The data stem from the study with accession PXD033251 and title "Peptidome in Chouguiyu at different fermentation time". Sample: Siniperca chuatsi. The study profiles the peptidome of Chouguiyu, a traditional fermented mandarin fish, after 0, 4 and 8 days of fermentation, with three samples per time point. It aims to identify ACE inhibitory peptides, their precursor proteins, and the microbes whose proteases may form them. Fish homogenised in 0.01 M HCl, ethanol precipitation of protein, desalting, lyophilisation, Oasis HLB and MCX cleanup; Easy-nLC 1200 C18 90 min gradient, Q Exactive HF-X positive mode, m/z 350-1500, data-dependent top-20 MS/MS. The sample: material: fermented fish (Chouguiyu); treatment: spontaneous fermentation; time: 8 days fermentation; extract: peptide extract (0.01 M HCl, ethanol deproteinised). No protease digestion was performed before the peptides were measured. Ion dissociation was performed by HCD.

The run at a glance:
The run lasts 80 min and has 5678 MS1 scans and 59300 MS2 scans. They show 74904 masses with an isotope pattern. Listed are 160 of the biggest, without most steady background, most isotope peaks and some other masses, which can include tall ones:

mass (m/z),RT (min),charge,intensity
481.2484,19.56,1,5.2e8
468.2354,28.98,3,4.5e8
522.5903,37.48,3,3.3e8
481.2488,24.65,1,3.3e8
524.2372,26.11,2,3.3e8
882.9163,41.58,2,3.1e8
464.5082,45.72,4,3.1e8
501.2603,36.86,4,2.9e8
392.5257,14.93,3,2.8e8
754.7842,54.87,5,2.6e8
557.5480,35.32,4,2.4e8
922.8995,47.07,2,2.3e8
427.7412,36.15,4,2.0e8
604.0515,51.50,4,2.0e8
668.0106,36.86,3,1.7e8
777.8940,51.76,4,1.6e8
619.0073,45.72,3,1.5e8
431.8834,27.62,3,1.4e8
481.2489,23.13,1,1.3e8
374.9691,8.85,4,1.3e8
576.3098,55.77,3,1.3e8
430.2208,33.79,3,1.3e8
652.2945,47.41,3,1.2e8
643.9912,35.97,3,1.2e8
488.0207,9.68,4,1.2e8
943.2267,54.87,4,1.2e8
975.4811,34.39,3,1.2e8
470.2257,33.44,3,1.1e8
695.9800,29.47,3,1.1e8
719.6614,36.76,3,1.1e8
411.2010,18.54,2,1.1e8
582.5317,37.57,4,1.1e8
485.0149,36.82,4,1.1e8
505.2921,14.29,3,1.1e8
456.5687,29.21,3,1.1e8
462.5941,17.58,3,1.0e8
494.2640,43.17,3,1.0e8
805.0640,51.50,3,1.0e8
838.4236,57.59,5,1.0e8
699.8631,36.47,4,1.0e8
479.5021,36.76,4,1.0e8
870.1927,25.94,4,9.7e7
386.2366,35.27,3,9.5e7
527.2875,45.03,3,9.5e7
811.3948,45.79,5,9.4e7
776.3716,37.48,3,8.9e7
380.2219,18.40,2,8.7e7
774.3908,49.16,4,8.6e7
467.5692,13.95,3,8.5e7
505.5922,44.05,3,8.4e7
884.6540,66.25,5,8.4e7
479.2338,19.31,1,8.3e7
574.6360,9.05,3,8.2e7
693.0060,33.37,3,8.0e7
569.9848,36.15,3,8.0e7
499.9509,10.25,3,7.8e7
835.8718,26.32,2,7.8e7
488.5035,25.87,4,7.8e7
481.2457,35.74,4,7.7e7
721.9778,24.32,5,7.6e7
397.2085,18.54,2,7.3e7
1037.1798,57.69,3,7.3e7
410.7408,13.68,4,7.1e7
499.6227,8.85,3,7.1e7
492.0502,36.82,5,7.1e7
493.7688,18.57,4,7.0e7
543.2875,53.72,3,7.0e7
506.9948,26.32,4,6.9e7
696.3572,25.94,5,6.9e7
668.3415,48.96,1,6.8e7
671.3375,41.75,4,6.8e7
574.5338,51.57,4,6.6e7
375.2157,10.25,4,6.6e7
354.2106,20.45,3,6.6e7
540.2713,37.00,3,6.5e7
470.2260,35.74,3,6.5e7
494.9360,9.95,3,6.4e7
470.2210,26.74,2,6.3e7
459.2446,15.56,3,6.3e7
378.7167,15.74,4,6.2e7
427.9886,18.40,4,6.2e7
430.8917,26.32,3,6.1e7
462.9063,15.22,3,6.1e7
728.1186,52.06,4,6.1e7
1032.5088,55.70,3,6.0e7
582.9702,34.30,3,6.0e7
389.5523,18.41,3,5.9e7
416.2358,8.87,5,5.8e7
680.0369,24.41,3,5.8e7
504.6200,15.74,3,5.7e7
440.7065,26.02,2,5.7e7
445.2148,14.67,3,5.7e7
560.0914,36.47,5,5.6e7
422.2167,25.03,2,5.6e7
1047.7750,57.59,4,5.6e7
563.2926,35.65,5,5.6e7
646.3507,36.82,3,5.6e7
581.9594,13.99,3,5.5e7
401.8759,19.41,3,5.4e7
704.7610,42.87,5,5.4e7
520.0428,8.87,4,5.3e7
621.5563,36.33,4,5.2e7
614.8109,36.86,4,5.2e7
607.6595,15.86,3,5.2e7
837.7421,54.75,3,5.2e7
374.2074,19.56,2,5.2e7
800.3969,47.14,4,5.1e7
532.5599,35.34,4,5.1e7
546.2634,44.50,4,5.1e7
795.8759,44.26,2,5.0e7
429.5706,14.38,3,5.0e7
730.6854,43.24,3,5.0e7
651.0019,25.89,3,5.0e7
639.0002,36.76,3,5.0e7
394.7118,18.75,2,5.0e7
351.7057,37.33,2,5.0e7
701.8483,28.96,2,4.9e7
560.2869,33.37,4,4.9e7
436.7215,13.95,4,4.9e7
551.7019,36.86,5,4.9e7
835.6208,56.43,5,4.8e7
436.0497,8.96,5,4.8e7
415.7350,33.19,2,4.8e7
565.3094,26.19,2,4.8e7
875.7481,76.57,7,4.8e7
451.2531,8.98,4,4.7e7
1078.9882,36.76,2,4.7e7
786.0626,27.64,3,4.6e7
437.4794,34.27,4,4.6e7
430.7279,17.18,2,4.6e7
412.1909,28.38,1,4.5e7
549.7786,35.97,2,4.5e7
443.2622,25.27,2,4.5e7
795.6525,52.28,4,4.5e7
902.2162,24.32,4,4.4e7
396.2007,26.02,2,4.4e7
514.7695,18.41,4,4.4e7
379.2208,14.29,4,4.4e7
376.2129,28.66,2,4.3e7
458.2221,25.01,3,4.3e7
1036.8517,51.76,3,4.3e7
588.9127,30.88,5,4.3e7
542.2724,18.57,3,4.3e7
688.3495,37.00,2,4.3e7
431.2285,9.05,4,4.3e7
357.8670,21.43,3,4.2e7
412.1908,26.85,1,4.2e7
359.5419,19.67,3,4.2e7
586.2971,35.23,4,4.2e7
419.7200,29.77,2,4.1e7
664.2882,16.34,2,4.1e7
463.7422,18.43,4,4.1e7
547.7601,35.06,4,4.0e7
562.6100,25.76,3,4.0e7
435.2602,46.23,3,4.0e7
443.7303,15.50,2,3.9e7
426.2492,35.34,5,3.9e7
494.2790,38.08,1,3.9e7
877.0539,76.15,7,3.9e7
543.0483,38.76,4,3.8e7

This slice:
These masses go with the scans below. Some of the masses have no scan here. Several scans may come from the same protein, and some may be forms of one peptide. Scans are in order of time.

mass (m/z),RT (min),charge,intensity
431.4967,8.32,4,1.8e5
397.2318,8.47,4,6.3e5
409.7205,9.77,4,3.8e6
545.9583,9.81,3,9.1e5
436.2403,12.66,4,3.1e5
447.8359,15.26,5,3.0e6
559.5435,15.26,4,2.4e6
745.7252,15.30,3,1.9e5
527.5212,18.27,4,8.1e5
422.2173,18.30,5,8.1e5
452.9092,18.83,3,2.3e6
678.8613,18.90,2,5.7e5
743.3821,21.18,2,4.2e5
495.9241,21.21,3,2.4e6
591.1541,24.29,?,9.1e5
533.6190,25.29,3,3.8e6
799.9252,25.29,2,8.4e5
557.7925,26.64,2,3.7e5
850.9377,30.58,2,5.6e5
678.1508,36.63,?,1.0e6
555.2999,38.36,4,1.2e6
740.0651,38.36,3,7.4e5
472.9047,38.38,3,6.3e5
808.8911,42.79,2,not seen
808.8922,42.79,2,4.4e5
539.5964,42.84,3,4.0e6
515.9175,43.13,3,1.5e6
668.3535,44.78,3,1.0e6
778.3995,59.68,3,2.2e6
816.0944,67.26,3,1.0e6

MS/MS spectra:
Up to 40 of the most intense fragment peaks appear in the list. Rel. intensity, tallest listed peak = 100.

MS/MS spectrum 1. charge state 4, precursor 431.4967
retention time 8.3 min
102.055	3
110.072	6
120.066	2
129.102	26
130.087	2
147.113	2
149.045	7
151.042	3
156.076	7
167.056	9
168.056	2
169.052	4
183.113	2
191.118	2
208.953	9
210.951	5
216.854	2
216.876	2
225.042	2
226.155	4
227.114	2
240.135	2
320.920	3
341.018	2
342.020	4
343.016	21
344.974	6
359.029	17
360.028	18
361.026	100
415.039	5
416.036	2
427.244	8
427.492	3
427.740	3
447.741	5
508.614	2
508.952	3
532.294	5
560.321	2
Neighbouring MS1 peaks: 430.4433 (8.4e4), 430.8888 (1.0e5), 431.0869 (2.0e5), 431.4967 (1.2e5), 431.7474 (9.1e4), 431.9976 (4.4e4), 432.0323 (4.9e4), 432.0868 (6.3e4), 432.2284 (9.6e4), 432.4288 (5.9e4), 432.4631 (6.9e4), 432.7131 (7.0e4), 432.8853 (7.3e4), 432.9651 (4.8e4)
Matches:
* KAFEKPKPGKGKAEAH (fairly confident)
Source protein: Fast skeletal muscle myosin heavy chain isoform 3 (G0YU50, Siniperca chuatsi)
Peak annotations:
102.055  immonium E
110.072  immonium H
156.076  y1
183.113  b2-NH3
227.114  y2
427.244  parent-NH3++++
427.492  parent-NH3++++ isotope
427.740  parent-NH3++++ 2nd isotope
447.741  y9++
508.614  y14+++
508.952  y14+++ isotope
532.294  y15+++
560.321  y11++

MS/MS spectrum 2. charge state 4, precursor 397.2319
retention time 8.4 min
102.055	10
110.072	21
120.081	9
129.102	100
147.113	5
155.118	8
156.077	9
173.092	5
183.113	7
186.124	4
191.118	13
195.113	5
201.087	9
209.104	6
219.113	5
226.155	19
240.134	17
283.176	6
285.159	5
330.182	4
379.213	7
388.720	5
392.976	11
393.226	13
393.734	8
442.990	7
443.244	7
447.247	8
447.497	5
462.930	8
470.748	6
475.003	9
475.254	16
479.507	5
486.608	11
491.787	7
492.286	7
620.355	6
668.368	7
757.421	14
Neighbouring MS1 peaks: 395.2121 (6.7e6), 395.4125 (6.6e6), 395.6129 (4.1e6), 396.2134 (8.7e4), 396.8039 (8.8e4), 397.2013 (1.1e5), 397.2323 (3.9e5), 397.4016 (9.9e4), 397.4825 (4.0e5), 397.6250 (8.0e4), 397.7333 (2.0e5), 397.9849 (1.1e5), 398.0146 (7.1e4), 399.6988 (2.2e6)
Against scan 1, this peptide measures about 137.06 Da lighter. Shifted by that mass, divided by the ion's charge: that scan's y9++ to 379.213 (y8++ here), y11++ to 491.787 (y10++ here), y14+++ to 462.930 (y13+++ here), y15+++ to 486.608 (y14+++ here).
Matches:
* KAFEKPKPGKGKAEA (confident)
Source protein: Fast skeletal muscle myosin heavy chain isoform 3 (G0YU50, Siniperca chuatsi)
Peak annotations:
102.055  immonium E
120.081  immonium F
183.113  b2-NH3
201.087  y2-H2O
283.176  int(KPG)
330.182  b3-NH3
379.213  y8++
392.976  parent-NH3++++
393.226  parent-NH3++++ isotope
462.930  y13+++
475.254  y5
486.608  y14+++
491.787  y10++
492.286  b9++
620.355  y12++
757.421  y8

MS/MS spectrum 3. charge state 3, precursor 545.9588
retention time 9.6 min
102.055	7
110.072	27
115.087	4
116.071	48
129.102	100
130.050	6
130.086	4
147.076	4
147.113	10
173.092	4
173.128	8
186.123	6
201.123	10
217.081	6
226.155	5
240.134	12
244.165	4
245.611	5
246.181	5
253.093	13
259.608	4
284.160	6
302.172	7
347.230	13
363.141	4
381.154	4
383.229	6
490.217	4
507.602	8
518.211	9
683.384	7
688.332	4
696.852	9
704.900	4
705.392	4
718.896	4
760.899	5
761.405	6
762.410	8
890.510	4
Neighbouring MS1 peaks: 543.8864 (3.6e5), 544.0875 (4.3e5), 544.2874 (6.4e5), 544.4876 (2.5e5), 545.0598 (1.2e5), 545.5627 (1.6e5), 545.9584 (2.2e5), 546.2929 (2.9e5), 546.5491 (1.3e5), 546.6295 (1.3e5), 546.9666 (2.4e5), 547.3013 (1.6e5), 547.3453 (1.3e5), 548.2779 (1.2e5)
Matches:
* HDQHLGKTKAFEKP (fairly confident)
Source protein: Fast skeletal muscle myosin heavy chain isoform 3 (G0YU50, Siniperca chuatsi)
Peak annotations:
102.055  immonium E
110.072  immonium H
116.071  y1
226.155  y2-H2O
244.165  y2
253.093  b2
259.608  b4++
363.141  b3-H2O
381.154  b3
490.217  a4
518.211  b4
683.384  y12-H2O++
688.332  b12-NH3++
696.852  b12++
760.899  b13++
761.405  b13++ isotope

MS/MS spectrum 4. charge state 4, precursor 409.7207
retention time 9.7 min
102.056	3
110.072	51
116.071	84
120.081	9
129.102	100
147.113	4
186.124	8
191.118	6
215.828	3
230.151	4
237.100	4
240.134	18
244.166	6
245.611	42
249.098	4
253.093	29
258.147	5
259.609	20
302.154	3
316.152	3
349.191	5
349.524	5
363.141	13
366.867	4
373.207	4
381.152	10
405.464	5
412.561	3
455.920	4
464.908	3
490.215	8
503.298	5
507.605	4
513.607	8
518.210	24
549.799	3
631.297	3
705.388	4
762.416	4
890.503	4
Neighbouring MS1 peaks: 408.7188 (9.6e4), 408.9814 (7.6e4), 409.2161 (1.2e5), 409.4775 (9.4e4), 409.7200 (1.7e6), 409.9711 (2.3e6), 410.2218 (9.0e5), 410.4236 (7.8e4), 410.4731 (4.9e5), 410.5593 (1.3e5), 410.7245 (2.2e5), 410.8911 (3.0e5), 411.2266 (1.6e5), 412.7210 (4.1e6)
Same neutral mass as scan 3, at another charge and at about the same time. Recurring here: scan 3's b2, b3, b4, b4++, y1 and y2.
Matches:
* HDQHLGKTKAFEKP (confident)
Source protein: Fast skeletal muscle myosin heavy chain isoform 3 (G0YU50, Siniperca chuatsi)
Peak annotations:
102.056  immonium E
110.072  immonium H
116.071  y1
120.081  immonium F
186.124  int(GK)
230.151  int(KT)
240.134  int(EK-H2O)
244.166  y2
253.093  b2
258.147  int(EK)
259.609  b4++
316.152  b5++
349.191  b9+++
349.524  b9+++ isotope
363.141  b3-H2O
373.207  y3
381.152  b3
405.464  parent-NH3++++
464.908  b12+++
490.215  a4
503.298  y9++
507.605  b13+++
518.210  b4
549.799  b10-H2O++
631.297  b5

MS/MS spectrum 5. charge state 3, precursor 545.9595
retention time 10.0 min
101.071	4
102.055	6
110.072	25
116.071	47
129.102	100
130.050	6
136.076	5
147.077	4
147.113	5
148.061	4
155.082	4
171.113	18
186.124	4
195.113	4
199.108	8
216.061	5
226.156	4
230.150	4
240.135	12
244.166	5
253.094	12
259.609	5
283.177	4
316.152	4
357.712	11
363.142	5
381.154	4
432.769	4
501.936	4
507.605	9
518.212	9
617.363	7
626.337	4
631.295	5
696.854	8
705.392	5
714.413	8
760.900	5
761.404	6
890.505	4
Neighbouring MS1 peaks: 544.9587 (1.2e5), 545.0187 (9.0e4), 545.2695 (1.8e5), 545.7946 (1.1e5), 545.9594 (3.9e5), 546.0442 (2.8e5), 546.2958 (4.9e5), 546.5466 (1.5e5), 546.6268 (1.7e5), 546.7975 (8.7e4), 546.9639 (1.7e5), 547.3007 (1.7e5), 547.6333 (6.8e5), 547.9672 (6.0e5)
Same precursor as scan 3 and at about the same time. The peaks in common include scan 3's b2, b3, b4, b4++, b12++, b13++, y1 and y2.
Matches:
* HDQHLGKTKAFEKP (fairly confident)
Source protein: Fast skeletal muscle myosin heavy chain isoform 3 (G0YU50, Siniperca chuatsi)
Peak annotations:
101.071  immonium Q
102.055  immonium E
110.072  immonium H
116.071  y1
226.156  y2-H2O
244.166  y2
253.094  b2
259.609  b4++
316.152  b5++
363.142  b3-H2O
381.154  b3
518.212  b4
631.295  b5
696.854  b12++
760.900  b13++
761.404  b13++ isotope

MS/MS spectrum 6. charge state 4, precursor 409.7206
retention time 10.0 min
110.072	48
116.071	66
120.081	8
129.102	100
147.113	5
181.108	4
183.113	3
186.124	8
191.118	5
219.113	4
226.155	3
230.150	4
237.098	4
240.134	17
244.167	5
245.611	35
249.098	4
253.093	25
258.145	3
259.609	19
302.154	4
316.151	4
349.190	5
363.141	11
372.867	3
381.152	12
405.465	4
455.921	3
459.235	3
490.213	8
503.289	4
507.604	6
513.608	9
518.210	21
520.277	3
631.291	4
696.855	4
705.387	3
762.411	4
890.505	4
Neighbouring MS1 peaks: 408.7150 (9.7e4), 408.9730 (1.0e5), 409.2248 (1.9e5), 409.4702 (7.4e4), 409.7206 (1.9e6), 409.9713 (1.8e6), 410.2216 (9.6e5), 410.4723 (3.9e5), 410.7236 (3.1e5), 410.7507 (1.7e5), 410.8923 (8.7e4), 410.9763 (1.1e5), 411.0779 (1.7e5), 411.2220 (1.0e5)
The same precursor as scan 4 and at about the same time. Recurring here: that scan's b4++, b5, b5++, b9+++, b13+++, y1, y2 and y9++.
Matches:
* HDQHLGKTKAFEKP (confident)
Source protein: Fast skeletal muscle myosin heavy chain isoform 3 (G0YU50, Siniperca chuatsi)
Peak annotations:
110.072  immonium H
116.071  y1
120.081  immonium F
186.124  int(GK)
191.118  int(AF-CO)
219.113  int(AF)
226.155  y2-H2O
230.150  int(KT)
240.134  int(EK-H2O)
244.167  y2
253.093  b2
258.145  int(EK)
259.609  b4++
316.151  b5++
349.190  b9+++
363.141  b3-H2O
372.867  b10+++
381.152  b3
405.465  parent-NH3++++
459.235  b8++
490.213  a4
503.289  y9++
507.604  b13+++
518.210  b4
520.277  y4
631.291  b5
696.855  b12++

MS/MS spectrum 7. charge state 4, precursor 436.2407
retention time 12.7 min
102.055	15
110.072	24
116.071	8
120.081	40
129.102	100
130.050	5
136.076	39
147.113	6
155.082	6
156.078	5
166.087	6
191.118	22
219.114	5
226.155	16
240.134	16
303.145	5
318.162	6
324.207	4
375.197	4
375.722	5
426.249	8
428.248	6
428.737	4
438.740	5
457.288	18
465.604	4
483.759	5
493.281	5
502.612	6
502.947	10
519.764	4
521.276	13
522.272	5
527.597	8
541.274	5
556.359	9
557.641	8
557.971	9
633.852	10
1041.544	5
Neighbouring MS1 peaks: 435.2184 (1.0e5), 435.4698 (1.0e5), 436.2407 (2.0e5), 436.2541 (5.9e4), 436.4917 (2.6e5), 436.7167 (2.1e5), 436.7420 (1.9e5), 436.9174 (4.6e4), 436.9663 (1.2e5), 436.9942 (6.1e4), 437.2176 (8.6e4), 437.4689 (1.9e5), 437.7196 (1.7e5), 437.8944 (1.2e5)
Matches:
* AFEKPKPGKGKAEAHF (confident)
Source protein: Fast skeletal muscle myosin heavy chain isoform 3 (G0YU50, Siniperca chuatsi)
Peak annotations:
102.055  immonium E
110.072  immonium H
120.081  immonium F
166.087  y1
191.118  a2
219.114  b2
303.145  y2
428.248  b8++
465.604  y13+++
521.276  y10++
557.641  y15+++
557.971  y15+++ isotope
633.852  y12++
1041.544  y10

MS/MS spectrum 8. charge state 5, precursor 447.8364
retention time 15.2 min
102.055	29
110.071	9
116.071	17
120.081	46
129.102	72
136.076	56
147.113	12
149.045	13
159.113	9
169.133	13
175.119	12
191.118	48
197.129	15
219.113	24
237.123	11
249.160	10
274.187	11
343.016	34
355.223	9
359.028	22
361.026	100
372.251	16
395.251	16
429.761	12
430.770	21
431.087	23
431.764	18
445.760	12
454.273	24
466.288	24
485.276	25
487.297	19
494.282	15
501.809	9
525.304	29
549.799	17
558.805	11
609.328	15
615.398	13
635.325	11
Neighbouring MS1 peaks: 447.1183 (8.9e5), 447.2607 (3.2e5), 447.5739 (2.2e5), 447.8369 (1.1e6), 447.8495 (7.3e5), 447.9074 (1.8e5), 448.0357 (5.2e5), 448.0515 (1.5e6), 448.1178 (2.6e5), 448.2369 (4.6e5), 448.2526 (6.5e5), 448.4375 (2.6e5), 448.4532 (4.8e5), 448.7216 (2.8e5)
Matches:
* AFLYASHGAADEAAASGKKGGKK (fairly confident)
Source protein: Fast skeletal muscle myosin heavy chain isoform 3 (G0YU50, Siniperca chuatsi)
Peak annotations:
102.055  immonium E
110.071  immonium H
120.081  immonium F
129.102  y1-H2O
136.076  immonium Y
147.113  y1
191.118  a2
219.113  b2
395.251  y8++
430.770  y9++
466.288  y10++
501.809  y11++

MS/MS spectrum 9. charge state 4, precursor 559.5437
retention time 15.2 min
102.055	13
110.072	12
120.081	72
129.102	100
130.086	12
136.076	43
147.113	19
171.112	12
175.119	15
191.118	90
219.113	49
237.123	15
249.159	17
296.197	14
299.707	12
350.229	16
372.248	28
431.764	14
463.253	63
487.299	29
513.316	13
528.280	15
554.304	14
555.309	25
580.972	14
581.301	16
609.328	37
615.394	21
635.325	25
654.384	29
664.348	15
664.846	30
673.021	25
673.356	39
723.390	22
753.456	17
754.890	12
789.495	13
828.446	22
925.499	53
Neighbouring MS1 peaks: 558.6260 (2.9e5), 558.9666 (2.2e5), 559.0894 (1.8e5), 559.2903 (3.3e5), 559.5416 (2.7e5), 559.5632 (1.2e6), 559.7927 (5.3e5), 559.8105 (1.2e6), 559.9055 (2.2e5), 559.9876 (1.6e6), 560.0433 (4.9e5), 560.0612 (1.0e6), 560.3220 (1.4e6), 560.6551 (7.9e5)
Matches:
* AFLYASHGAADEAAASGKKGGKK (fairly confident)
Source protein: Fast skeletal muscle myosin heavy chain isoform 3 (G0YU50, Siniperca chuatsi)
Peak annotations:
102.055  immonium E
110.072  immonium H
120.081  immonium F
129.102  y1-H2O
130.086  y1-NH3
136.076  immonium Y
147.113  y1
191.118  a2
219.113  b2
528.280  y17+++
580.972  y19+++
581.301  y19+++ isotope
673.021  y21+++
673.356  y21+++ isotope
723.390  y16++
789.495  y8

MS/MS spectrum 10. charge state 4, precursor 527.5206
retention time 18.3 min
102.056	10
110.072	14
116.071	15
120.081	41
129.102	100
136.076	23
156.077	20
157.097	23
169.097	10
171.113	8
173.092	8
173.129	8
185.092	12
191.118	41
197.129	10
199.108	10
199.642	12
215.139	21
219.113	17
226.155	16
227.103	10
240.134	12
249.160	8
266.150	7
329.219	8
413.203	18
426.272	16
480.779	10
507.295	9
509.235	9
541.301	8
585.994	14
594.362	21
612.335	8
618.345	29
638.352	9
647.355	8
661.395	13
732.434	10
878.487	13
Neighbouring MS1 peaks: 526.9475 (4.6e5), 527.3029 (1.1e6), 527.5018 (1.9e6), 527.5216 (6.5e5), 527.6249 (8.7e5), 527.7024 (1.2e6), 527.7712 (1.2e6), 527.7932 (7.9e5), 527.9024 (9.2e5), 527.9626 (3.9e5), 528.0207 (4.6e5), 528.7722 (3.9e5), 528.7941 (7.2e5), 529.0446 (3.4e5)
Matches:
* AFLYASHGAADEAAASGKKGGK (tentative)
Source protein: Fast skeletal muscle myosin heavy chain isoform 3 (G0YU50, Siniperca chuatsi), if the peptide is right
Peak annotations:
102.056  immonium E
110.072  immonium H
120.081  immonium F
129.102  y1-H2O
136.076  immonium Y
191.118  a2
219.113  b2
661.395  y7
732.434  y8

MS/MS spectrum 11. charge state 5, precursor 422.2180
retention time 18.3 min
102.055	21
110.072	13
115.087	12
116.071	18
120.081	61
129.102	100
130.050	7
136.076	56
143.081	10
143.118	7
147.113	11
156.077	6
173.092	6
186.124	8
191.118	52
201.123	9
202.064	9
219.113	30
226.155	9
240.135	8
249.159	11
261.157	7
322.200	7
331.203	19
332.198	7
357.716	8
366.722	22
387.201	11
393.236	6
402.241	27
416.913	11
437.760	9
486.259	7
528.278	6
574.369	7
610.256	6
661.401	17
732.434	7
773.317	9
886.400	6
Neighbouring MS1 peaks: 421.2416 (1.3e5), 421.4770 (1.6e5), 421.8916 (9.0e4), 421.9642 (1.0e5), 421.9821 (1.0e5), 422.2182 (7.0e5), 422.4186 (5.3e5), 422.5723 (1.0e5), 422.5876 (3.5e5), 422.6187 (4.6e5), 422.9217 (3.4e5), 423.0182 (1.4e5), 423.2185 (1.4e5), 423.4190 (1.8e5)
Compared with scan 8, this peptide measures about 128.09 Da lighter. The peaks in common include scan 8's b2 and y1. Shifted by that mass, divided by the ion's charge: that scan's y8++ to 331.203 (y7++ here), y9++ to 366.722 (y8++ here), y10++ to 402.241 (y9++ here), y11++ to 437.760 (y10++ here).
Matches:
* AFLYASHGAADEAAASGKKGGK (fairly confident)
Source protein: Fast skeletal muscle myosin heavy chain isoform 3 (G0YU50, Siniperca chuatsi)
Peak annotations:
102.055  immonium E
110.072  immonium H
115.087  int(AA-CO)
120.081  immonium F
129.102  y1-H2O
136.076  immonium Y
143.081  int(AA)
147.113  y1
186.124  y2-H2O
191.118  a2
219.113  b2
261.157  y3
322.200  y7-H2O++
331.203  y7++
332.198  b3
357.716  y8-H2O++
366.722  y8++
393.236  y9-H2O++
402.241  y9++
437.760  y10++
574.369  y6
661.401  y7
732.434  y8

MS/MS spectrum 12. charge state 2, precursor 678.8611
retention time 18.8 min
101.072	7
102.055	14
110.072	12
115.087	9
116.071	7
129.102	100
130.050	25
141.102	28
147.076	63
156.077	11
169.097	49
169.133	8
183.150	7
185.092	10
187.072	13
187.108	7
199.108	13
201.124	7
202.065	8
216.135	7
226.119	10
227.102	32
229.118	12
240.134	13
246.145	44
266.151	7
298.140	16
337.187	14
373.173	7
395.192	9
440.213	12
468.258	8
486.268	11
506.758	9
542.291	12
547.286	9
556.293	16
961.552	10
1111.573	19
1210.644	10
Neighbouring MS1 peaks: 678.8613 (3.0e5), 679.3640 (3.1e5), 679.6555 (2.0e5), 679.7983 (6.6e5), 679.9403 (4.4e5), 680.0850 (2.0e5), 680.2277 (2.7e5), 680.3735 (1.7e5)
Matches:
* KNKDPLNDSVVQ (fairly confident)
Source protein: Fast skeletal muscle myosin heavy chain isoform 3 (G0YU50, Siniperca chuatsi)
Peak annotations:
101.072  immonium Q
130.050  y1-NH3
147.076  y1
226.119  b2-NH3
229.118  y2-NH3
246.145  y2
440.213  int(DPLN)
468.258  b4-H2O
486.268  b4
506.758  b9++
547.286  b10-H2O++
556.293  b10++
1111.573  b10
1210.644  b11

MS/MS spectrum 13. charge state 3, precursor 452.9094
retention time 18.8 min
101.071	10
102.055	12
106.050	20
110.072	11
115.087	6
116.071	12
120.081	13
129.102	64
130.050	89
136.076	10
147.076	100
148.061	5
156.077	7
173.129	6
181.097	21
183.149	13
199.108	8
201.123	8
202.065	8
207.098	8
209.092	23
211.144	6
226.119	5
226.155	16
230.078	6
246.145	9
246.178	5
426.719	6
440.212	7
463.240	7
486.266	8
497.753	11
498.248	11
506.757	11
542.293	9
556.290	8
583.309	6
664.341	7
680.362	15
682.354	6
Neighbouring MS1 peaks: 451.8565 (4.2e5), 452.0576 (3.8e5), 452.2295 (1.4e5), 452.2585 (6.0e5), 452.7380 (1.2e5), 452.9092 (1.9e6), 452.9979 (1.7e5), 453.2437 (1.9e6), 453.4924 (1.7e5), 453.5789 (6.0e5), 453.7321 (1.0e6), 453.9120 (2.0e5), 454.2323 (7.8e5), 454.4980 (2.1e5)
The same neutral mass as scan 12, in a different charge state and at about the same time. Recurring here: that scan's b4, b9++, b10++, y1 and y2.
Matches:
* KNKDPLNDSVVQ (confident)
Source protein: Fast skeletal muscle myosin heavy chain isoform 3 (G0YU50, Siniperca chuatsi)
Peak annotations:
101.071  immonium Q
130.050  y1-NH3
147.076  y1
183.149  int(PL-CO)
211.144  int(PL)
226.119  b2-NH3
230.078  int(ND)
246.145  y2
440.212  int(DPLN)
463.240  b8++
486.266  b4
497.753  b9-H2O++
498.248  b9-NH3++
506.757  b9++
556.290  b10++

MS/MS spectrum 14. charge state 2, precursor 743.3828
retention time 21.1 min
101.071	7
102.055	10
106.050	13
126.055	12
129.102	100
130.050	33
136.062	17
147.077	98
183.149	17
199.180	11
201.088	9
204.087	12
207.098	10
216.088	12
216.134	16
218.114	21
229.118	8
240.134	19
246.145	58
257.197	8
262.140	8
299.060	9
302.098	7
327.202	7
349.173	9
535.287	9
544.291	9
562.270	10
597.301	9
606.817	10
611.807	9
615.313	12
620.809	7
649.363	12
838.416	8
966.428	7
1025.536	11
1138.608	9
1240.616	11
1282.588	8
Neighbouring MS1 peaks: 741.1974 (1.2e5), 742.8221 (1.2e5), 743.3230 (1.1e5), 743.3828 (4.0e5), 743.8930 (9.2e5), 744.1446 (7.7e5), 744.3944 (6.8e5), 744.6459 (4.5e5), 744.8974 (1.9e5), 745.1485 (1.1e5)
Against scan 12, the neutral mass is about 129.04 Da heavier. The peaks in common include that scan's y1 and y2. Moved by the same mass, divided by the ion's charge: scan 12's b4 to 615.313 (b5 here), b10 to 1240.616 (b11 here), b10++ to 620.809 (b11++ here).
Matches:
* EKNKDPLNDSVVQ (fairly confident)
Source protein: Fast skeletal muscle myosin heavy chain isoform 3 (G0YU50, Siniperca chuatsi)
Peak annotations:
101.071  immonium Q
102.055  a1
130.050  y1-NH3
147.077  y1
229.118  y2-NH3
240.134  b2-H2O
246.145  y2
327.202  y3-H2O
562.270  b10-H2O++
597.301  b5-H2O
611.807  b11-H2O++
615.313  b5
620.809  b11++
1240.616  b11

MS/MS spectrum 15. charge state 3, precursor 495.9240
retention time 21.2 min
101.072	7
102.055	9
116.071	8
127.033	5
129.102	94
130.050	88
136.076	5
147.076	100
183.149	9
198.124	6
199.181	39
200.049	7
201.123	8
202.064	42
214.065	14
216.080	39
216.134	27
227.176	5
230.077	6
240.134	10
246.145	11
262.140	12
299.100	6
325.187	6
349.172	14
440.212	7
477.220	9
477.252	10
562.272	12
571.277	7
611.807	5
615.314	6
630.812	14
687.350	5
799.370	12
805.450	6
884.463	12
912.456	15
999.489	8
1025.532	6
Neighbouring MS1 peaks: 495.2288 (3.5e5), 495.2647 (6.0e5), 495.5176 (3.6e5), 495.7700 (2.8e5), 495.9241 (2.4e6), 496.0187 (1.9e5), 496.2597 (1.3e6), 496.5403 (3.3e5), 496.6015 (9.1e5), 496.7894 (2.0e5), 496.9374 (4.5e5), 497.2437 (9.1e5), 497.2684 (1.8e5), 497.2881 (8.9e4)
Same neutral mass as scan 14, at another charge and at about the same time. The peaks in common include that scan's b5, y1 and y2.
Matches:
* EKNKDPLNDSVVQ (fairly confident)
* KENKDPLNDSVVQ (doubtful)
Source protein: Fast skeletal muscle myosin heavy chain isoform 3 (G0YU50, Siniperca chuatsi)
Peak annotations, assuming the first:
101.072  immonium Q
102.055  a1
130.050  y1-NH3
147.076  y1
240.134  b2-H2O
246.145  y2
325.187  int(PLN)
440.212  int(DPLN)
562.272  b10-H2O++
571.277  b10++
611.807  b11-H2O++
615.314  b5

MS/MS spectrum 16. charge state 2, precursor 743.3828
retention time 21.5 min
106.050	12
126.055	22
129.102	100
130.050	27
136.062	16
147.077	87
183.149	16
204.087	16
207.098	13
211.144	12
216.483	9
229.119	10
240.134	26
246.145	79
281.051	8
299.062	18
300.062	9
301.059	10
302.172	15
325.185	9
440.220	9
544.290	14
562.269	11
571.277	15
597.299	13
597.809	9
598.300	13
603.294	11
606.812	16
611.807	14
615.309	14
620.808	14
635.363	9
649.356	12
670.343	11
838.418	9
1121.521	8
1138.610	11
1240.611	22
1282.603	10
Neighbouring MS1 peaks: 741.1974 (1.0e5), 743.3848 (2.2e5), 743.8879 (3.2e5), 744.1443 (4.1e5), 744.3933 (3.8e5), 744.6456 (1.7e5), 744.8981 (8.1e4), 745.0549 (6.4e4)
The same precursor as scan 14 and at about the same time. Shared peaks include that scan's b5, b11, b11++, y1 and y2.
Matches:
* EKNKDPLNDSVVQ (fairly confident)
Source protein: Fast skeletal muscle myosin heavy chain isoform 3 (G0YU50, Siniperca chuatsi)
Peak annotations:
130.050  y1-NH3
147.077  y1
183.149  int(PL-CO)
211.144  int(PL)
229.119  y2-NH3
240.134  b2-H2O
246.145  y2
325.185  int(PLN)
562.269  b10-H2O++
571.277  b10++
597.299  b5-H2O
611.807  b11-H2O++
615.309  b5
620.808  b11++
670.343  b12++
1240.611  b11

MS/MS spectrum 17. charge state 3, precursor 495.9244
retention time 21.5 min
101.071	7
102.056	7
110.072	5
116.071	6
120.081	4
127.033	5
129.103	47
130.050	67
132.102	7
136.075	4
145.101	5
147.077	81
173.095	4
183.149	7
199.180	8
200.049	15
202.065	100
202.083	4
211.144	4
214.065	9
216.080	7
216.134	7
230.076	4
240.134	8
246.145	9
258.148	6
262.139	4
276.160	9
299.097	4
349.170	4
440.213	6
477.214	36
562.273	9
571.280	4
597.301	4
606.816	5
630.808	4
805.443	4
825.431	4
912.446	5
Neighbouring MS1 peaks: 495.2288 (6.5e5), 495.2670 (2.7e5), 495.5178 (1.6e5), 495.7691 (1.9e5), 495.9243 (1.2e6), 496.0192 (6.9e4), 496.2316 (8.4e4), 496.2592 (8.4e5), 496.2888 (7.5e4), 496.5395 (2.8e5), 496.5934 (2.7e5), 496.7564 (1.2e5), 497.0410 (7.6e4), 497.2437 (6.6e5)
Same neutral mass as scan 16, in a different charge state and at about the same time. Recurring here: that scan's b10++, y1 and y2.
Matches:
* EKNKDPLNDSVVQ (fairly confident)
Source protein: Fast skeletal muscle myosin heavy chain isoform 3 (G0YU50, Siniperca chuatsi)
Peak annotations:
101.071  immonium Q
102.056  a1
130.050  y1-NH3
147.077  y1
240.134  b2-H2O
246.145  y2
258.148  b2
440.213  int(DPLN)
562.273  b10-H2O++
571.280  b10++
597.301  b5-H2O
825.431  b7

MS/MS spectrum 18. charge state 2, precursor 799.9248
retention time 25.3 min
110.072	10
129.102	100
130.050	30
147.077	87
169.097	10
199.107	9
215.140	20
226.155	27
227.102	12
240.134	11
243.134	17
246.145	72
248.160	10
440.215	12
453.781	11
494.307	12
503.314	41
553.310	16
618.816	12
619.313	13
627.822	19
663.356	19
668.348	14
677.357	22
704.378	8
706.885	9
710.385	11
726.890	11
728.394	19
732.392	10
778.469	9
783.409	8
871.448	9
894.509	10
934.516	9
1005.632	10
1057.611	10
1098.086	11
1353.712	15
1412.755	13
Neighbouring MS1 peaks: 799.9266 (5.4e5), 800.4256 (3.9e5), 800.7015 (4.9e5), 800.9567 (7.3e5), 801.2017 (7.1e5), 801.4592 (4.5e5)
Compared with scan 17, the neutral mass is about 113.08 Da heavier. Recurring here: scan 17's y1 and y2. Shifted by that mass, divided by the ion's charge: scan 17's b10++ to 627.822 (b11++ here).
Matches:
* LEKNKDPLNDSVVQ (fairly confident)
Source protein: Fast skeletal muscle myosin heavy chain isoform 3 (G0YU50, Siniperca chuatsi)
Peak annotations:
130.050  y1-NH3
147.077  y1
215.140  a2
243.134  b2
246.145  y2
440.215  int(DPLN)
618.816  b11-H2O++
619.313  b11-NH3++
627.822  b11++
668.348  b12-H2O++
677.357  b12++
710.385  b6-H2O
726.890  b13++
728.394  b6
871.448  y8
1353.712  b12

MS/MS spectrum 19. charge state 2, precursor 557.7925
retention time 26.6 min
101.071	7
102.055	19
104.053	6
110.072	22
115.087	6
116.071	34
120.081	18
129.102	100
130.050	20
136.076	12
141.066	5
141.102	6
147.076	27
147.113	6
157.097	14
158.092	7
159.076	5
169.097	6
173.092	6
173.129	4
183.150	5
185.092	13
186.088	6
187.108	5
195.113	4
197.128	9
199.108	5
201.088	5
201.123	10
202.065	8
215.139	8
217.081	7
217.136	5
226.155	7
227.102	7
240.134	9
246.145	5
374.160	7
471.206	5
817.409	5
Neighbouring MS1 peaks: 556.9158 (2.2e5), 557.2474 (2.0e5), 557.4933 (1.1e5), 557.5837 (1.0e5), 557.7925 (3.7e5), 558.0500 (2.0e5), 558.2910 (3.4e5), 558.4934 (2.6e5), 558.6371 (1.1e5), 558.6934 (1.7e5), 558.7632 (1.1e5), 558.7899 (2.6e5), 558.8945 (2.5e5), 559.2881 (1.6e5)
Matches:
* KDPLNDSVVQ (tentative)
Source protein: Fast skeletal muscle myosin heavy chain isoform 3 (G0YU50, Siniperca chuatsi), if the peptide is right
Peak annotations:
101.071  immonium Q
130.050  y1-NH3
147.076  y1
227.102  b2-NH3
246.145  y2

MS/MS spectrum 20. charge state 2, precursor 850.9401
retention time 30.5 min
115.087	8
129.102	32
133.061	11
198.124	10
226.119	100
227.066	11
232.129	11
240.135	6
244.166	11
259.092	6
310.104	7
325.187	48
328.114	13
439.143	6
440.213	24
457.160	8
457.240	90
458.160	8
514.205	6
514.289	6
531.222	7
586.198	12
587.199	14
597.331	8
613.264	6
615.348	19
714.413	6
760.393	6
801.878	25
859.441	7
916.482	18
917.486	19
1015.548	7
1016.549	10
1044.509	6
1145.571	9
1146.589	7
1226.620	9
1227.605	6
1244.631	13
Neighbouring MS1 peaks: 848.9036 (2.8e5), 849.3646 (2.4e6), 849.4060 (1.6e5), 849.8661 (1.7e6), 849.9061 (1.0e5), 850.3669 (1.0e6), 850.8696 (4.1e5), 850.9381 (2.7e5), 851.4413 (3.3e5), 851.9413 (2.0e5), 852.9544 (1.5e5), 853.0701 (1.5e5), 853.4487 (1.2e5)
Matches:
* VGNEMVTKGQTVPQVN (fairly confident)
Source protein: Fast skeletal muscle myosin heavy chain isoform 3 (G0YU50, Siniperca chuatsi)
Peak annotations:
129.102  a2
133.061  y1
232.129  y2
325.187  int(VPQ)
440.213  y4-NH3
457.240  y4
531.222  b5
613.264  b6-NH3
859.441  b8
1044.509  b10
1145.571  b11
1226.620  b12-H2O
1227.605  b12-NH3
1244.631  b12

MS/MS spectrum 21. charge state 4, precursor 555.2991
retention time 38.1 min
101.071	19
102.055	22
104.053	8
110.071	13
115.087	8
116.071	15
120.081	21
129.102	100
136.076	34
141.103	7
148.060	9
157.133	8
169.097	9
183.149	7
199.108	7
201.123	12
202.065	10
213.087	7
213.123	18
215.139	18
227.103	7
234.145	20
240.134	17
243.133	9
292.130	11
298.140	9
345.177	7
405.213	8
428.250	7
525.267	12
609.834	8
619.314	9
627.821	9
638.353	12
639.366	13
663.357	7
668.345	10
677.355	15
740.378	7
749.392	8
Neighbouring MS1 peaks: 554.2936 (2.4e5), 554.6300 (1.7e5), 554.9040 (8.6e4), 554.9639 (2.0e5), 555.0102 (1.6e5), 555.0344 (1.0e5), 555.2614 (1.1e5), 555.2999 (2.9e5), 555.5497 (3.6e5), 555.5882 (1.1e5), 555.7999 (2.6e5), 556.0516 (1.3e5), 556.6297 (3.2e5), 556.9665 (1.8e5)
Against scan 18, the neutral mass is about 619.33 Da heavier. Recurring here: that scan's b2, b11++ and b12++.
Matches:
* LEKNKDPLNDSVVQLYQKS (fairly confident)
Source protein: Fast skeletal muscle myosin heavy chain isoform 3 (G0YU50, Siniperca chuatsi)
Peak annotations:
101.071  immonium Q
102.055  immonium E
136.076  immonium Y
215.139  a2
234.145  y2
243.133  b2
345.177  y3-NH3
405.213  int(QLY)
525.267  y4
627.821  b11++
638.353  y5
668.345  b12-H2O++
677.355  b12++

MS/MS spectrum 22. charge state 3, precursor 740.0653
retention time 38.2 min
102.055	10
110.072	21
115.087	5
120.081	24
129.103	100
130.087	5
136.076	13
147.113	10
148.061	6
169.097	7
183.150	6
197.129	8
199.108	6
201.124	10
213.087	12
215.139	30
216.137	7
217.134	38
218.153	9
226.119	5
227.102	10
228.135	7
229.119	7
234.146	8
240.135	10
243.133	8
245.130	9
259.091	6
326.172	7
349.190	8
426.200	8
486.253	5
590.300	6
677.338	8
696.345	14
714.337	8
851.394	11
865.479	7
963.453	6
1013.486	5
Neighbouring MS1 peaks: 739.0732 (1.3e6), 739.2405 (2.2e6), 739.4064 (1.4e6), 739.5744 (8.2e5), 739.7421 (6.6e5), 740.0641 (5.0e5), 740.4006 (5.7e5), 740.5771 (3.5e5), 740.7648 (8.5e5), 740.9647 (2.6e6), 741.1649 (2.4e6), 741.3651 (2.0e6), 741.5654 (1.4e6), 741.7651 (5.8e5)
Matches:
* LEKNKDPLNDSVVQLYQKS (tentative)
Source protein: Fast skeletal muscle myosin heavy chain isoform 3 (G0YU50, Siniperca chuatsi), if the peptide is right
Peak annotations:
102.055  immonium E
136.076  immonium Y
215.139  a2
216.137  y2-H2O
234.146  y2
243.133  b2
865.479  y7

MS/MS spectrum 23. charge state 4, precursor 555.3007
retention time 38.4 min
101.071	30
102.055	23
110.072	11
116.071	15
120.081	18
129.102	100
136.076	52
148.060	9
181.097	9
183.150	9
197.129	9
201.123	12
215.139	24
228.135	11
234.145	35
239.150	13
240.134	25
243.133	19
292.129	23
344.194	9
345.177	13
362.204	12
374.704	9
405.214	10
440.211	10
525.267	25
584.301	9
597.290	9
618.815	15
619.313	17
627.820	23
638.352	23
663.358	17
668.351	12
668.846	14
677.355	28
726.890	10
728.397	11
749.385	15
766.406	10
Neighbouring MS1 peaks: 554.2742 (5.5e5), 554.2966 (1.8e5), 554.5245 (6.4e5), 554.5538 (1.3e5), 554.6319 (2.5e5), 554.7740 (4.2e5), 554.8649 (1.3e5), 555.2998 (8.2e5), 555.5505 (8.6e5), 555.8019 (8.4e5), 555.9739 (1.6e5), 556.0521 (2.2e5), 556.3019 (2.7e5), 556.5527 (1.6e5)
The same precursor as scan 21 and at about the same time. Recurring here: that scan's b2, b11++, b12++, y2, y4 and y5.
Matches:
* LEKNKDPLNDSVVQLYQKS (confident)
Source protein: Fast skeletal muscle myosin heavy chain isoform 3 (G0YU50, Siniperca chuatsi)
Peak annotations:
101.071  immonium Q
102.055  immonium E
136.076  immonium Y
215.139  a2
228.135  int(LN)
234.145  y2
243.133  b2
292.129  int(YQ)
344.194  y3-H2O
345.177  y3-NH3
362.204  y3
374.704  y6-H2O++
405.214  int(QLY)
440.211  int(DPLN)
525.267  y4
584.301  b10++
618.815  b11-H2O++
619.313  b11-NH3++
627.820  b11++
638.352  y5
668.351  b12-H2O++
668.846  b12-NH3++
677.355  b12++
726.890  b13++
728.397  b6
749.385  y6-NH3
766.406  y6

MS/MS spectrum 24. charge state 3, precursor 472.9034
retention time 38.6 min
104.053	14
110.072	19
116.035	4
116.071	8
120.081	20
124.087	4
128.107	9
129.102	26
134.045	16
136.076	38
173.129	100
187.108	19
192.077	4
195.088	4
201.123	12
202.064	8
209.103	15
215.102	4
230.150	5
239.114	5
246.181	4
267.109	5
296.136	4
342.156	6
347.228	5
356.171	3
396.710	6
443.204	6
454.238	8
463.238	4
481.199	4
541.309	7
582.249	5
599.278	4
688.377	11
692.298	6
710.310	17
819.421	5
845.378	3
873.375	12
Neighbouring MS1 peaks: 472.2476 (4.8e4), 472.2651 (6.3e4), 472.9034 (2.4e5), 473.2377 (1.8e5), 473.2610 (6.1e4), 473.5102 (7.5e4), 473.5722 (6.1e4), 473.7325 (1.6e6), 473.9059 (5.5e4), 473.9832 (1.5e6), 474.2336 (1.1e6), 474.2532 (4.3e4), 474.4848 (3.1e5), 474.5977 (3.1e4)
Matches:
* AHFSLVHYAGTVD (fairly confident)
Source protein: Fast skeletal muscle myosin heavy chain isoform 3 (G0YU50, Siniperca chuatsi)
Peak annotations:
110.072  immonium H
116.035  y1-H2O
120.081  immonium F
134.045  y1
136.076  immonium Y
209.103  b2
215.102  y2-H2O
356.171  b3
396.710  b7++
443.204  b4

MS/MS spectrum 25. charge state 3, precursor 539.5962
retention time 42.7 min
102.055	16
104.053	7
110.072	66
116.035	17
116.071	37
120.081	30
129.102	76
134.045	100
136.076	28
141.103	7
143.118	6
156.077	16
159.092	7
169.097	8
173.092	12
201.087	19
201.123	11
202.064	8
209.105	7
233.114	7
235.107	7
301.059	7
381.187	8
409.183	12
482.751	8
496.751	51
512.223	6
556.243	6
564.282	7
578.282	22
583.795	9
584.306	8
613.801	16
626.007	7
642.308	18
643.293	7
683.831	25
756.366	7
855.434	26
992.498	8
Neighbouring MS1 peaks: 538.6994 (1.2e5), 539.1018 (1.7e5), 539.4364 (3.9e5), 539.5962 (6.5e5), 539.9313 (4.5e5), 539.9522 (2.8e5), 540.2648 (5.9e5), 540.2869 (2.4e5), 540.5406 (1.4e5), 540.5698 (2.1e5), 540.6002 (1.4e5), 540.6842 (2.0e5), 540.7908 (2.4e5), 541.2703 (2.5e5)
Compared with scan 24, the neutral mass is about 200.08 Da heavier. Shared peaks include scan 24's y1. Shifted by that mass, divided by the ion's charge: that scan's b2 to 409.183 (b4 here), b3 to 556.243 (b5 here), b4 to 643.293 (b6 here), b7++ to 496.751 (b9++ here).
Matches:
* AEAHFSLVHYAGTVD (confident)
Source protein: Fast skeletal muscle myosin heavy chain isoform 3 (G0YU50, Siniperca chuatsi)
Peak annotations:
102.055  immonium E
110.072  immonium H
116.035  y1-H2O
120.081  immonium F
134.045  y1
136.076  immonium Y
173.092  a2
201.087  b2
201.123  int(SL)
209.105  int(AH)
233.114  y2
235.107  int(FS)
381.187  a4
409.183  b4
496.751  b9++
556.243  b5
578.282  b10++
613.801  b11++
642.308  b12++
643.293  b6
683.831  b13-H2O++
756.366  b7
855.434  b8
992.498  b9

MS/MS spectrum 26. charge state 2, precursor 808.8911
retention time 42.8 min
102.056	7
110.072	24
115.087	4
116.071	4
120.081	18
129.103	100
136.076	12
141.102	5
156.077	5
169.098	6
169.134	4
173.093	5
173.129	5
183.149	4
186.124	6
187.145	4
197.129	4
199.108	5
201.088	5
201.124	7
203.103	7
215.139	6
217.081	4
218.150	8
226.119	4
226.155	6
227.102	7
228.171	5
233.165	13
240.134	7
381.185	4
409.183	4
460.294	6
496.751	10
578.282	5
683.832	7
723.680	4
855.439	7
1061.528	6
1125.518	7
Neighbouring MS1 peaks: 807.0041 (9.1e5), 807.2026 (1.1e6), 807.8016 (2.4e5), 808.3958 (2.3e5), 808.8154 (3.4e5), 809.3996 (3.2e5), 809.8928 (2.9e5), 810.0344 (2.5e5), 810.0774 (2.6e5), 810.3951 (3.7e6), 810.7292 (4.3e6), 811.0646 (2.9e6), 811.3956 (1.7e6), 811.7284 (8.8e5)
Same neutral mass as scan 25, in a different charge state and at about the same time. Recurring here: scan 25's b2, b4, b8, b9++ and b10++.
Matches:
* AEAHFSLVHYAGTVD (fairly confident)
Source protein: Fast skeletal muscle myosin heavy chain isoform 3 (G0YU50, Siniperca chuatsi)
Peak annotations:
102.056  immonium E
110.072  immonium H
120.081  immonium F
136.076  immonium Y
173.093  a2
201.088  b2
409.183  b4
496.751  b9++
578.282  b10++
683.832  b13-H2O++
855.439  b8
1061.528  y10

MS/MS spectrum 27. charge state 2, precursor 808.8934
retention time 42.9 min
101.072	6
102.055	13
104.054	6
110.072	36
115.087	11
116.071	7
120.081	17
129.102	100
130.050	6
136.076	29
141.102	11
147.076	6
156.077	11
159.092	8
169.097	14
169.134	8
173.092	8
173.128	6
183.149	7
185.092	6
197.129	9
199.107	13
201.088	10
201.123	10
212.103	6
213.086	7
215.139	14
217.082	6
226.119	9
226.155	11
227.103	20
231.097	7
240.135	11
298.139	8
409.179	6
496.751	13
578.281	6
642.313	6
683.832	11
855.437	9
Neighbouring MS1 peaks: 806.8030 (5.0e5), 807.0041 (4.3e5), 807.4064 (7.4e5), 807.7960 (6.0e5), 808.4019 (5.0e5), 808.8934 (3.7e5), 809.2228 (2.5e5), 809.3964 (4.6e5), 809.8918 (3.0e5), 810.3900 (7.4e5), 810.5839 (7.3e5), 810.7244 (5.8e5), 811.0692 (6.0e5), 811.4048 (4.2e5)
Same precursor as scan 26 and at about the same time. Recurring here: that scan's b2, b4, b8, b9++ and b10++.
Matches:
* AEAHFSLVHYAGTVD (fairly confident)
Source protein: Fast skeletal muscle myosin heavy chain isoform 3 (G0YU50, Siniperca chuatsi)
Peak annotations:
102.055  immonium E
110.072  immonium H
120.081  immonium F
136.076  immonium Y
173.092  a2
201.088  b2
409.179  b4
496.751  b9++
578.281  b10++
642.313  b12++
683.832  b13-H2O++
855.437  b8

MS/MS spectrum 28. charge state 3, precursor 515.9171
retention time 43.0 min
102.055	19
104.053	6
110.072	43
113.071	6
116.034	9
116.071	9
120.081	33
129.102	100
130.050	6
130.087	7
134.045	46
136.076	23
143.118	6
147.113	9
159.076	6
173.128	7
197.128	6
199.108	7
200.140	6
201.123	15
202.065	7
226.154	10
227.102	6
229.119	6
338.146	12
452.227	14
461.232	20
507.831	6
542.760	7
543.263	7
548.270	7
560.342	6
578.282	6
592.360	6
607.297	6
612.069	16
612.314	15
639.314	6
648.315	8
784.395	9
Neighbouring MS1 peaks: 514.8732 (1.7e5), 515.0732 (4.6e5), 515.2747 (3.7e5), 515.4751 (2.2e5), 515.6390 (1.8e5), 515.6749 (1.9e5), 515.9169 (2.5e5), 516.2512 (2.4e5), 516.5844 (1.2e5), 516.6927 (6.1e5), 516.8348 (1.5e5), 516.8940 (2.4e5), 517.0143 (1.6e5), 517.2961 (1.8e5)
Relative to scan 25, this peptide measures about 71.04 Da lighter. Recurring here: that scan's y1. Shifted by that mass, divided by the ion's charge: that scan's b4 to 338.146 (b3 here), b8 to 784.395 (b7 here), b9++ to 461.232 (b8++ here), b10++ to 542.760 (b9++ here), b11++ to 578.282 (b10++ here).
Matches:
* EAHFSLVHYAGTVD (fairly confident)
Source protein: Fast skeletal muscle myosin heavy chain isoform 3 (G0YU50, Siniperca chuatsi)
Peak annotations:
102.055  a1
110.072  immonium H
116.034  y1-H2O
120.081  immonium F
134.045  y1
136.076  immonium Y
159.076  int(GT)
173.128  int(SL-CO)
201.123  int(SL)
338.146  b3
452.227  b8-H2O++
461.232  b8++
542.760  b9++
543.263  b9++ isotope
578.282  b10++
648.315  b12-H2O++
784.395  b7

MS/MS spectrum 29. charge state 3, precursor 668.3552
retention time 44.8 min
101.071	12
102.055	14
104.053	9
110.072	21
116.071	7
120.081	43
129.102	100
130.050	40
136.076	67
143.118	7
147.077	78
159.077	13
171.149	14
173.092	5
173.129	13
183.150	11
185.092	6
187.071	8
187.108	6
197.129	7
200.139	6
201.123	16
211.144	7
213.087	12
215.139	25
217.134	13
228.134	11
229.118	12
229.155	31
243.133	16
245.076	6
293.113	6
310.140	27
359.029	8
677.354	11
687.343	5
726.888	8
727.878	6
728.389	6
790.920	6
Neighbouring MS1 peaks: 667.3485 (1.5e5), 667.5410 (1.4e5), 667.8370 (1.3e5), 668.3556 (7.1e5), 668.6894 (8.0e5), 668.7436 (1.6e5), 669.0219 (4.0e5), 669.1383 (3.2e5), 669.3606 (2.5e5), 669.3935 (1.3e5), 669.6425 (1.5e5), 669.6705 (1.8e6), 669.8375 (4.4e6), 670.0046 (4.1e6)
Relative to scan 21, this peptide measures about 215.12 Da lighter. Shared peaks include that scan's b2 and b12++. Moved by the same mass: that scan's y4 to 310.140 (y2 here).
Matches:
* LEKNKDPLNDSVVQLYQ (fairly confident)
Source protein: Fast skeletal muscle myosin heavy chain isoform 3 (G0YU50, Siniperca chuatsi)
Peak annotations:
101.071  immonium Q
102.055  immonium E
130.050  y1-NH3
136.076  immonium Y
147.077  y1
183.150  int(PL-CO)
185.092  int(DP-CO)
187.108  int(SV)
200.139  int(LN-CO)
211.144  int(PL)
213.087  int(DP)
215.139  a2
228.134  int(LN)
243.133  b2
293.113  y2-NH3
310.140  y2
677.354  b12++
726.888  b13++
728.389  b6
790.920  b14++

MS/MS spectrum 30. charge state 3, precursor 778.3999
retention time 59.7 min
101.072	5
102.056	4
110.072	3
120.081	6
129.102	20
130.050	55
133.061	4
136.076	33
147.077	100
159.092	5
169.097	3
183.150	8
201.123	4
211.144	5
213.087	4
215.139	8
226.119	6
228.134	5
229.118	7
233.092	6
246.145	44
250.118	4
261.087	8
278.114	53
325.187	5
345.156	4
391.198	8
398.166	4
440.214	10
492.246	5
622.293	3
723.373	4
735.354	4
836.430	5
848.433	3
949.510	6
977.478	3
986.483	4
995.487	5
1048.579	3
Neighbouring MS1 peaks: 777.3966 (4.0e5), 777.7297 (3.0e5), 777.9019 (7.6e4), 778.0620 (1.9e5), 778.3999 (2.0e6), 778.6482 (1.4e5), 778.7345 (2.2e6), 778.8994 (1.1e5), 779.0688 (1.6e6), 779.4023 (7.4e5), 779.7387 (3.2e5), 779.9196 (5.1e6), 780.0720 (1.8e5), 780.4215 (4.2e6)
Relative to scan 18, the neutral mass is about 734.34 Da heavier. Recurring here: scan 18's y1 and y2. Moved by the same mass: scan 18's b2 to 977.478 (b8 here).
Matches:
* YNITGWLEKNKDPLNDSVVQ (fairly confident)
Source protein: Fast skeletal muscle myosin heavy chain isoform 3 (G0YU50, Siniperca chuatsi)
Peak annotations:
101.072  immonium Q
102.056  immonium E
130.050  y1-NH3
136.076  immonium Y
147.077  y1
159.092  immonium W
183.150  int(PL-CO)
211.144  int(PL)
213.087  int(DP)
215.139  int(IT)
228.134  y2-H2O
229.118  y2-NH3
246.145  y2
250.118  a2
261.087  b2-NH3
278.114  b2
325.187  int(PLN)
345.156  int(TGW)
391.198  b3
440.214  int(DPLN)
492.246  b4
848.433  b7
977.478  b8
986.483  y9

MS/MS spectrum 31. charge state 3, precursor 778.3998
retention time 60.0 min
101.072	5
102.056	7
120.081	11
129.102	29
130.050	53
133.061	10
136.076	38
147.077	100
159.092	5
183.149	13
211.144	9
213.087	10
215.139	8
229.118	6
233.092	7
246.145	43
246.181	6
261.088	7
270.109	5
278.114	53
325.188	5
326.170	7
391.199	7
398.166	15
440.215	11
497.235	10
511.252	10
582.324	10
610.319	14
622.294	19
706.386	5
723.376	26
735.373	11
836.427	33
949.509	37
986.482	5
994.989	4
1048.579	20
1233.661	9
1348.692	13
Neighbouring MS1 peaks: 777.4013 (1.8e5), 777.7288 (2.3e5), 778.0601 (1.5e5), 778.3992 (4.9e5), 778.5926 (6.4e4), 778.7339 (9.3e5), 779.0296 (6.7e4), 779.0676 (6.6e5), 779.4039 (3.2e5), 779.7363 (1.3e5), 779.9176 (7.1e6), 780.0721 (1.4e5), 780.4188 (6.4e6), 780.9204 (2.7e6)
Same precursor as scan 30 and at about the same time. The peaks in common include that scan's b2, b3, y1, y2 and y9.
Matches:
* YNITGWLEKNKDPLNDSVVQ (fairly confident)
Source protein: Fast skeletal muscle myosin heavy chain isoform 3 (G0YU50, Siniperca chuatsi)
Peak annotations:
101.072  immonium Q
102.056  immonium E
130.050  y1-NH3
136.076  immonium Y
147.077  y1
159.092  immonium W
183.149  int(PL-CO)
211.144  int(PL)
213.087  int(DP)
215.139  int(IT)
229.118  y2-NH3
246.145  y2
261.088  b2-NH3
278.114  b2
325.188  int(PLN)
326.170  int(DPL)
391.199  b3
440.215  int(DPLN)
986.482  y9
994.989  b17++

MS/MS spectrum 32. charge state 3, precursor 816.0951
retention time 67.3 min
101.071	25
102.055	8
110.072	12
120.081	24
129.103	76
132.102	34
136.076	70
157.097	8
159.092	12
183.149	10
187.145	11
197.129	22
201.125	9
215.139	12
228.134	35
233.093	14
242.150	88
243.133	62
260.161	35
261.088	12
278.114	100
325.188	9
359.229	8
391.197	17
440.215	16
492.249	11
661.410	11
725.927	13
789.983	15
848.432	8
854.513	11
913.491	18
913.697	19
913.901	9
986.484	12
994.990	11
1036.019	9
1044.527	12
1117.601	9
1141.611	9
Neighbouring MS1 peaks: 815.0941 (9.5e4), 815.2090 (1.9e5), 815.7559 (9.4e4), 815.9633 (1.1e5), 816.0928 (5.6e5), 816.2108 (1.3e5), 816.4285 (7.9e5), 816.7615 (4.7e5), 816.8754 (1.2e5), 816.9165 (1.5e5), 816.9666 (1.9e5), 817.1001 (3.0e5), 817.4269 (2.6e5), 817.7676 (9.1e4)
Against scan 30, this peptide measures about 113.09 Da heavier. Shared peaks include that scan's b2, b3, b4 and b7. Shifted by that mass: that scan's y1 to 260.161 (y2 here), y2 to 359.229 (y3 here).
Matches:
* YNITGWLEKNKDPLNDSVVQL (fairly confident)
Source protein: Fast skeletal muscle myosin heavy chain isoform 3 (G0YU50, Siniperca chuatsi)
Peak annotations:
101.071  immonium Q
102.055  immonium E
132.102  y1
136.076  immonium Y
159.092  immonium W
187.145  int(IT-CO)
197.129  int(IT-H2O)
215.139  int(IT)
228.134  int(NI)
242.150  y2-H2O
243.133  y2-NH3
260.161  y2
261.088  b2-NH3
278.114  b2
325.188  int(PLN)
359.229  y3
391.197  b3
440.215  int(DPLN)
492.249  b4
848.432  b7
986.484  b17-NH3++
994.990  b17++
1036.019  b18-NH3++
1044.527  b18++

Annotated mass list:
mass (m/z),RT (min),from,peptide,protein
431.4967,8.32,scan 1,KAFEKPKPGKGKAEAH,Fast skeletal muscle myosin heavy chain isoform 3 (G0YU50)
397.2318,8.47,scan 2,KAFEKPKPGKGKAEA,Fast skeletal muscle myosin heavy chain isoform 3 (G0YU50)
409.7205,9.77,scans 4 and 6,HDQHLGKTKAFEKP,Fast skeletal muscle myosin heavy chain isoform 3 (G0YU50)
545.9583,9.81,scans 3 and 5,HDQHLGKTKAFEKP,Fast skeletal muscle myosin heavy chain isoform 3 (G0YU50)
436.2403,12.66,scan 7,AFEKPKPGKGKAEAHF,Fast skeletal muscle myosin heavy chain isoform 3 (G0YU50)
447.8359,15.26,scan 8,AFLYASHGAADEAAASGKKGGKK,Fast skeletal muscle myosin heavy chain isoform 3 (G0YU50)
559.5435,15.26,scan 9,AFLYASHGAADEAAASGKKGGKK,Fast skeletal muscle myosin heavy chain isoform 3 (G0YU50)
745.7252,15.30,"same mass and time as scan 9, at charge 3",AFLYASHGAADEAAASGKKGGKK,Fast skeletal muscle myosin heavy chain isoform 3 (G0YU50)
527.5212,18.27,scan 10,AFLYASHGAADEAAASGKKGGK (uncertain),"Fast skeletal muscle myosin heavy chain isoform 3 (G0YU50), if the peptide is right"
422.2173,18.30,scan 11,AFLYASHGAADEAAASGKKGGK,Fast skeletal muscle myosin heavy chain isoform 3 (G0YU50)
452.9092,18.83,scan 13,KNKDPLNDSVVQ,Fast skeletal muscle myosin heavy chain isoform 3 (G0YU50)
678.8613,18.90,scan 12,KNKDPLNDSVVQ,Fast skeletal muscle myosin heavy chain isoform 3 (G0YU50)
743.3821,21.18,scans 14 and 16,EKNKDPLNDSVVQ,Fast skeletal muscle myosin heavy chain isoform 3 (G0YU50)
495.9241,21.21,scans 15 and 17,EKNKDPLNDSVVQ,Fast skeletal muscle myosin heavy chain isoform 3 (G0YU50)
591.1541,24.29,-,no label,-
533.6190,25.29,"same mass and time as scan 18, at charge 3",LEKNKDPLNDSVVQ,Fast skeletal muscle myosin heavy chain isoform 3 (G0YU50)
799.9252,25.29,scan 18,LEKNKDPLNDSVVQ,Fast skeletal muscle myosin heavy chain isoform 3 (G0YU50)
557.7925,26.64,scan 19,KDPLNDSVVQ (uncertain),"Fast skeletal muscle myosin heavy chain isoform 3 (G0YU50), if the peptide is right"
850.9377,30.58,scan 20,VGNEMVTKGQTVPQVN,Fast skeletal muscle myosin heavy chain isoform 3 (G0YU50)
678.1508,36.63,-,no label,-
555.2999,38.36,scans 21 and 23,LEKNKDPLNDSVVQLYQKS,Fast skeletal muscle myosin heavy chain isoform 3 (G0YU50)
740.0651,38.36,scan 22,LEKNKDPLNDSVVQLYQKS (uncertain),"Fast skeletal muscle myosin heavy chain isoform 3 (G0YU50), if the peptide is right"
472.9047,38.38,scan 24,AHFSLVHYAGTVD,Fast skeletal muscle myosin heavy chain isoform 3 (G0YU50)
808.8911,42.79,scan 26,AEAHFSLVHYAGTVD,Fast skeletal muscle myosin heavy chain isoform 3 (G0YU50)
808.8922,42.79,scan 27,AEAHFSLVHYAGTVD,Fast skeletal muscle myosin heavy chain isoform 3 (G0YU50)
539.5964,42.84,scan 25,AEAHFSLVHYAGTVD,Fast skeletal muscle myosin heavy chain isoform 3 (G0YU50)
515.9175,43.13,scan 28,EAHFSLVHYAGTVD,Fast skeletal muscle myosin heavy chain isoform 3 (G0YU50)
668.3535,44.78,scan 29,LEKNKDPLNDSVVQLYQ,Fast skeletal muscle myosin heavy chain isoform 3 (G0YU50)
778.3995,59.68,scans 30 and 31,YNITGWLEKNKDPLNDSVVQ,Fast skeletal muscle myosin heavy chain isoform 3 (G0YU50)
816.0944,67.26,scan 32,YNITGWLEKNKDPLNDSVVQL,Fast skeletal muscle myosin heavy chain isoform 3 (G0YU50)

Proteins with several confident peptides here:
- Scans 1, 2, 3, 4, 5, 6, 7, 8, 9, 11, 12, 13, 14, 15, 16, 17, 18, 20, 21, 23, 24, 25, 26, 27, 28, 29, 30, 31 and 32: 17 peptides of Fast skeletal muscle myosin heavy chain isoform 3 (G0YU50, Siniperca chuatsi). These scans cover residues 408-423, 555-614 and 620-642 of its 1937 residues. Scans 10, 19 and 22 may belong here too.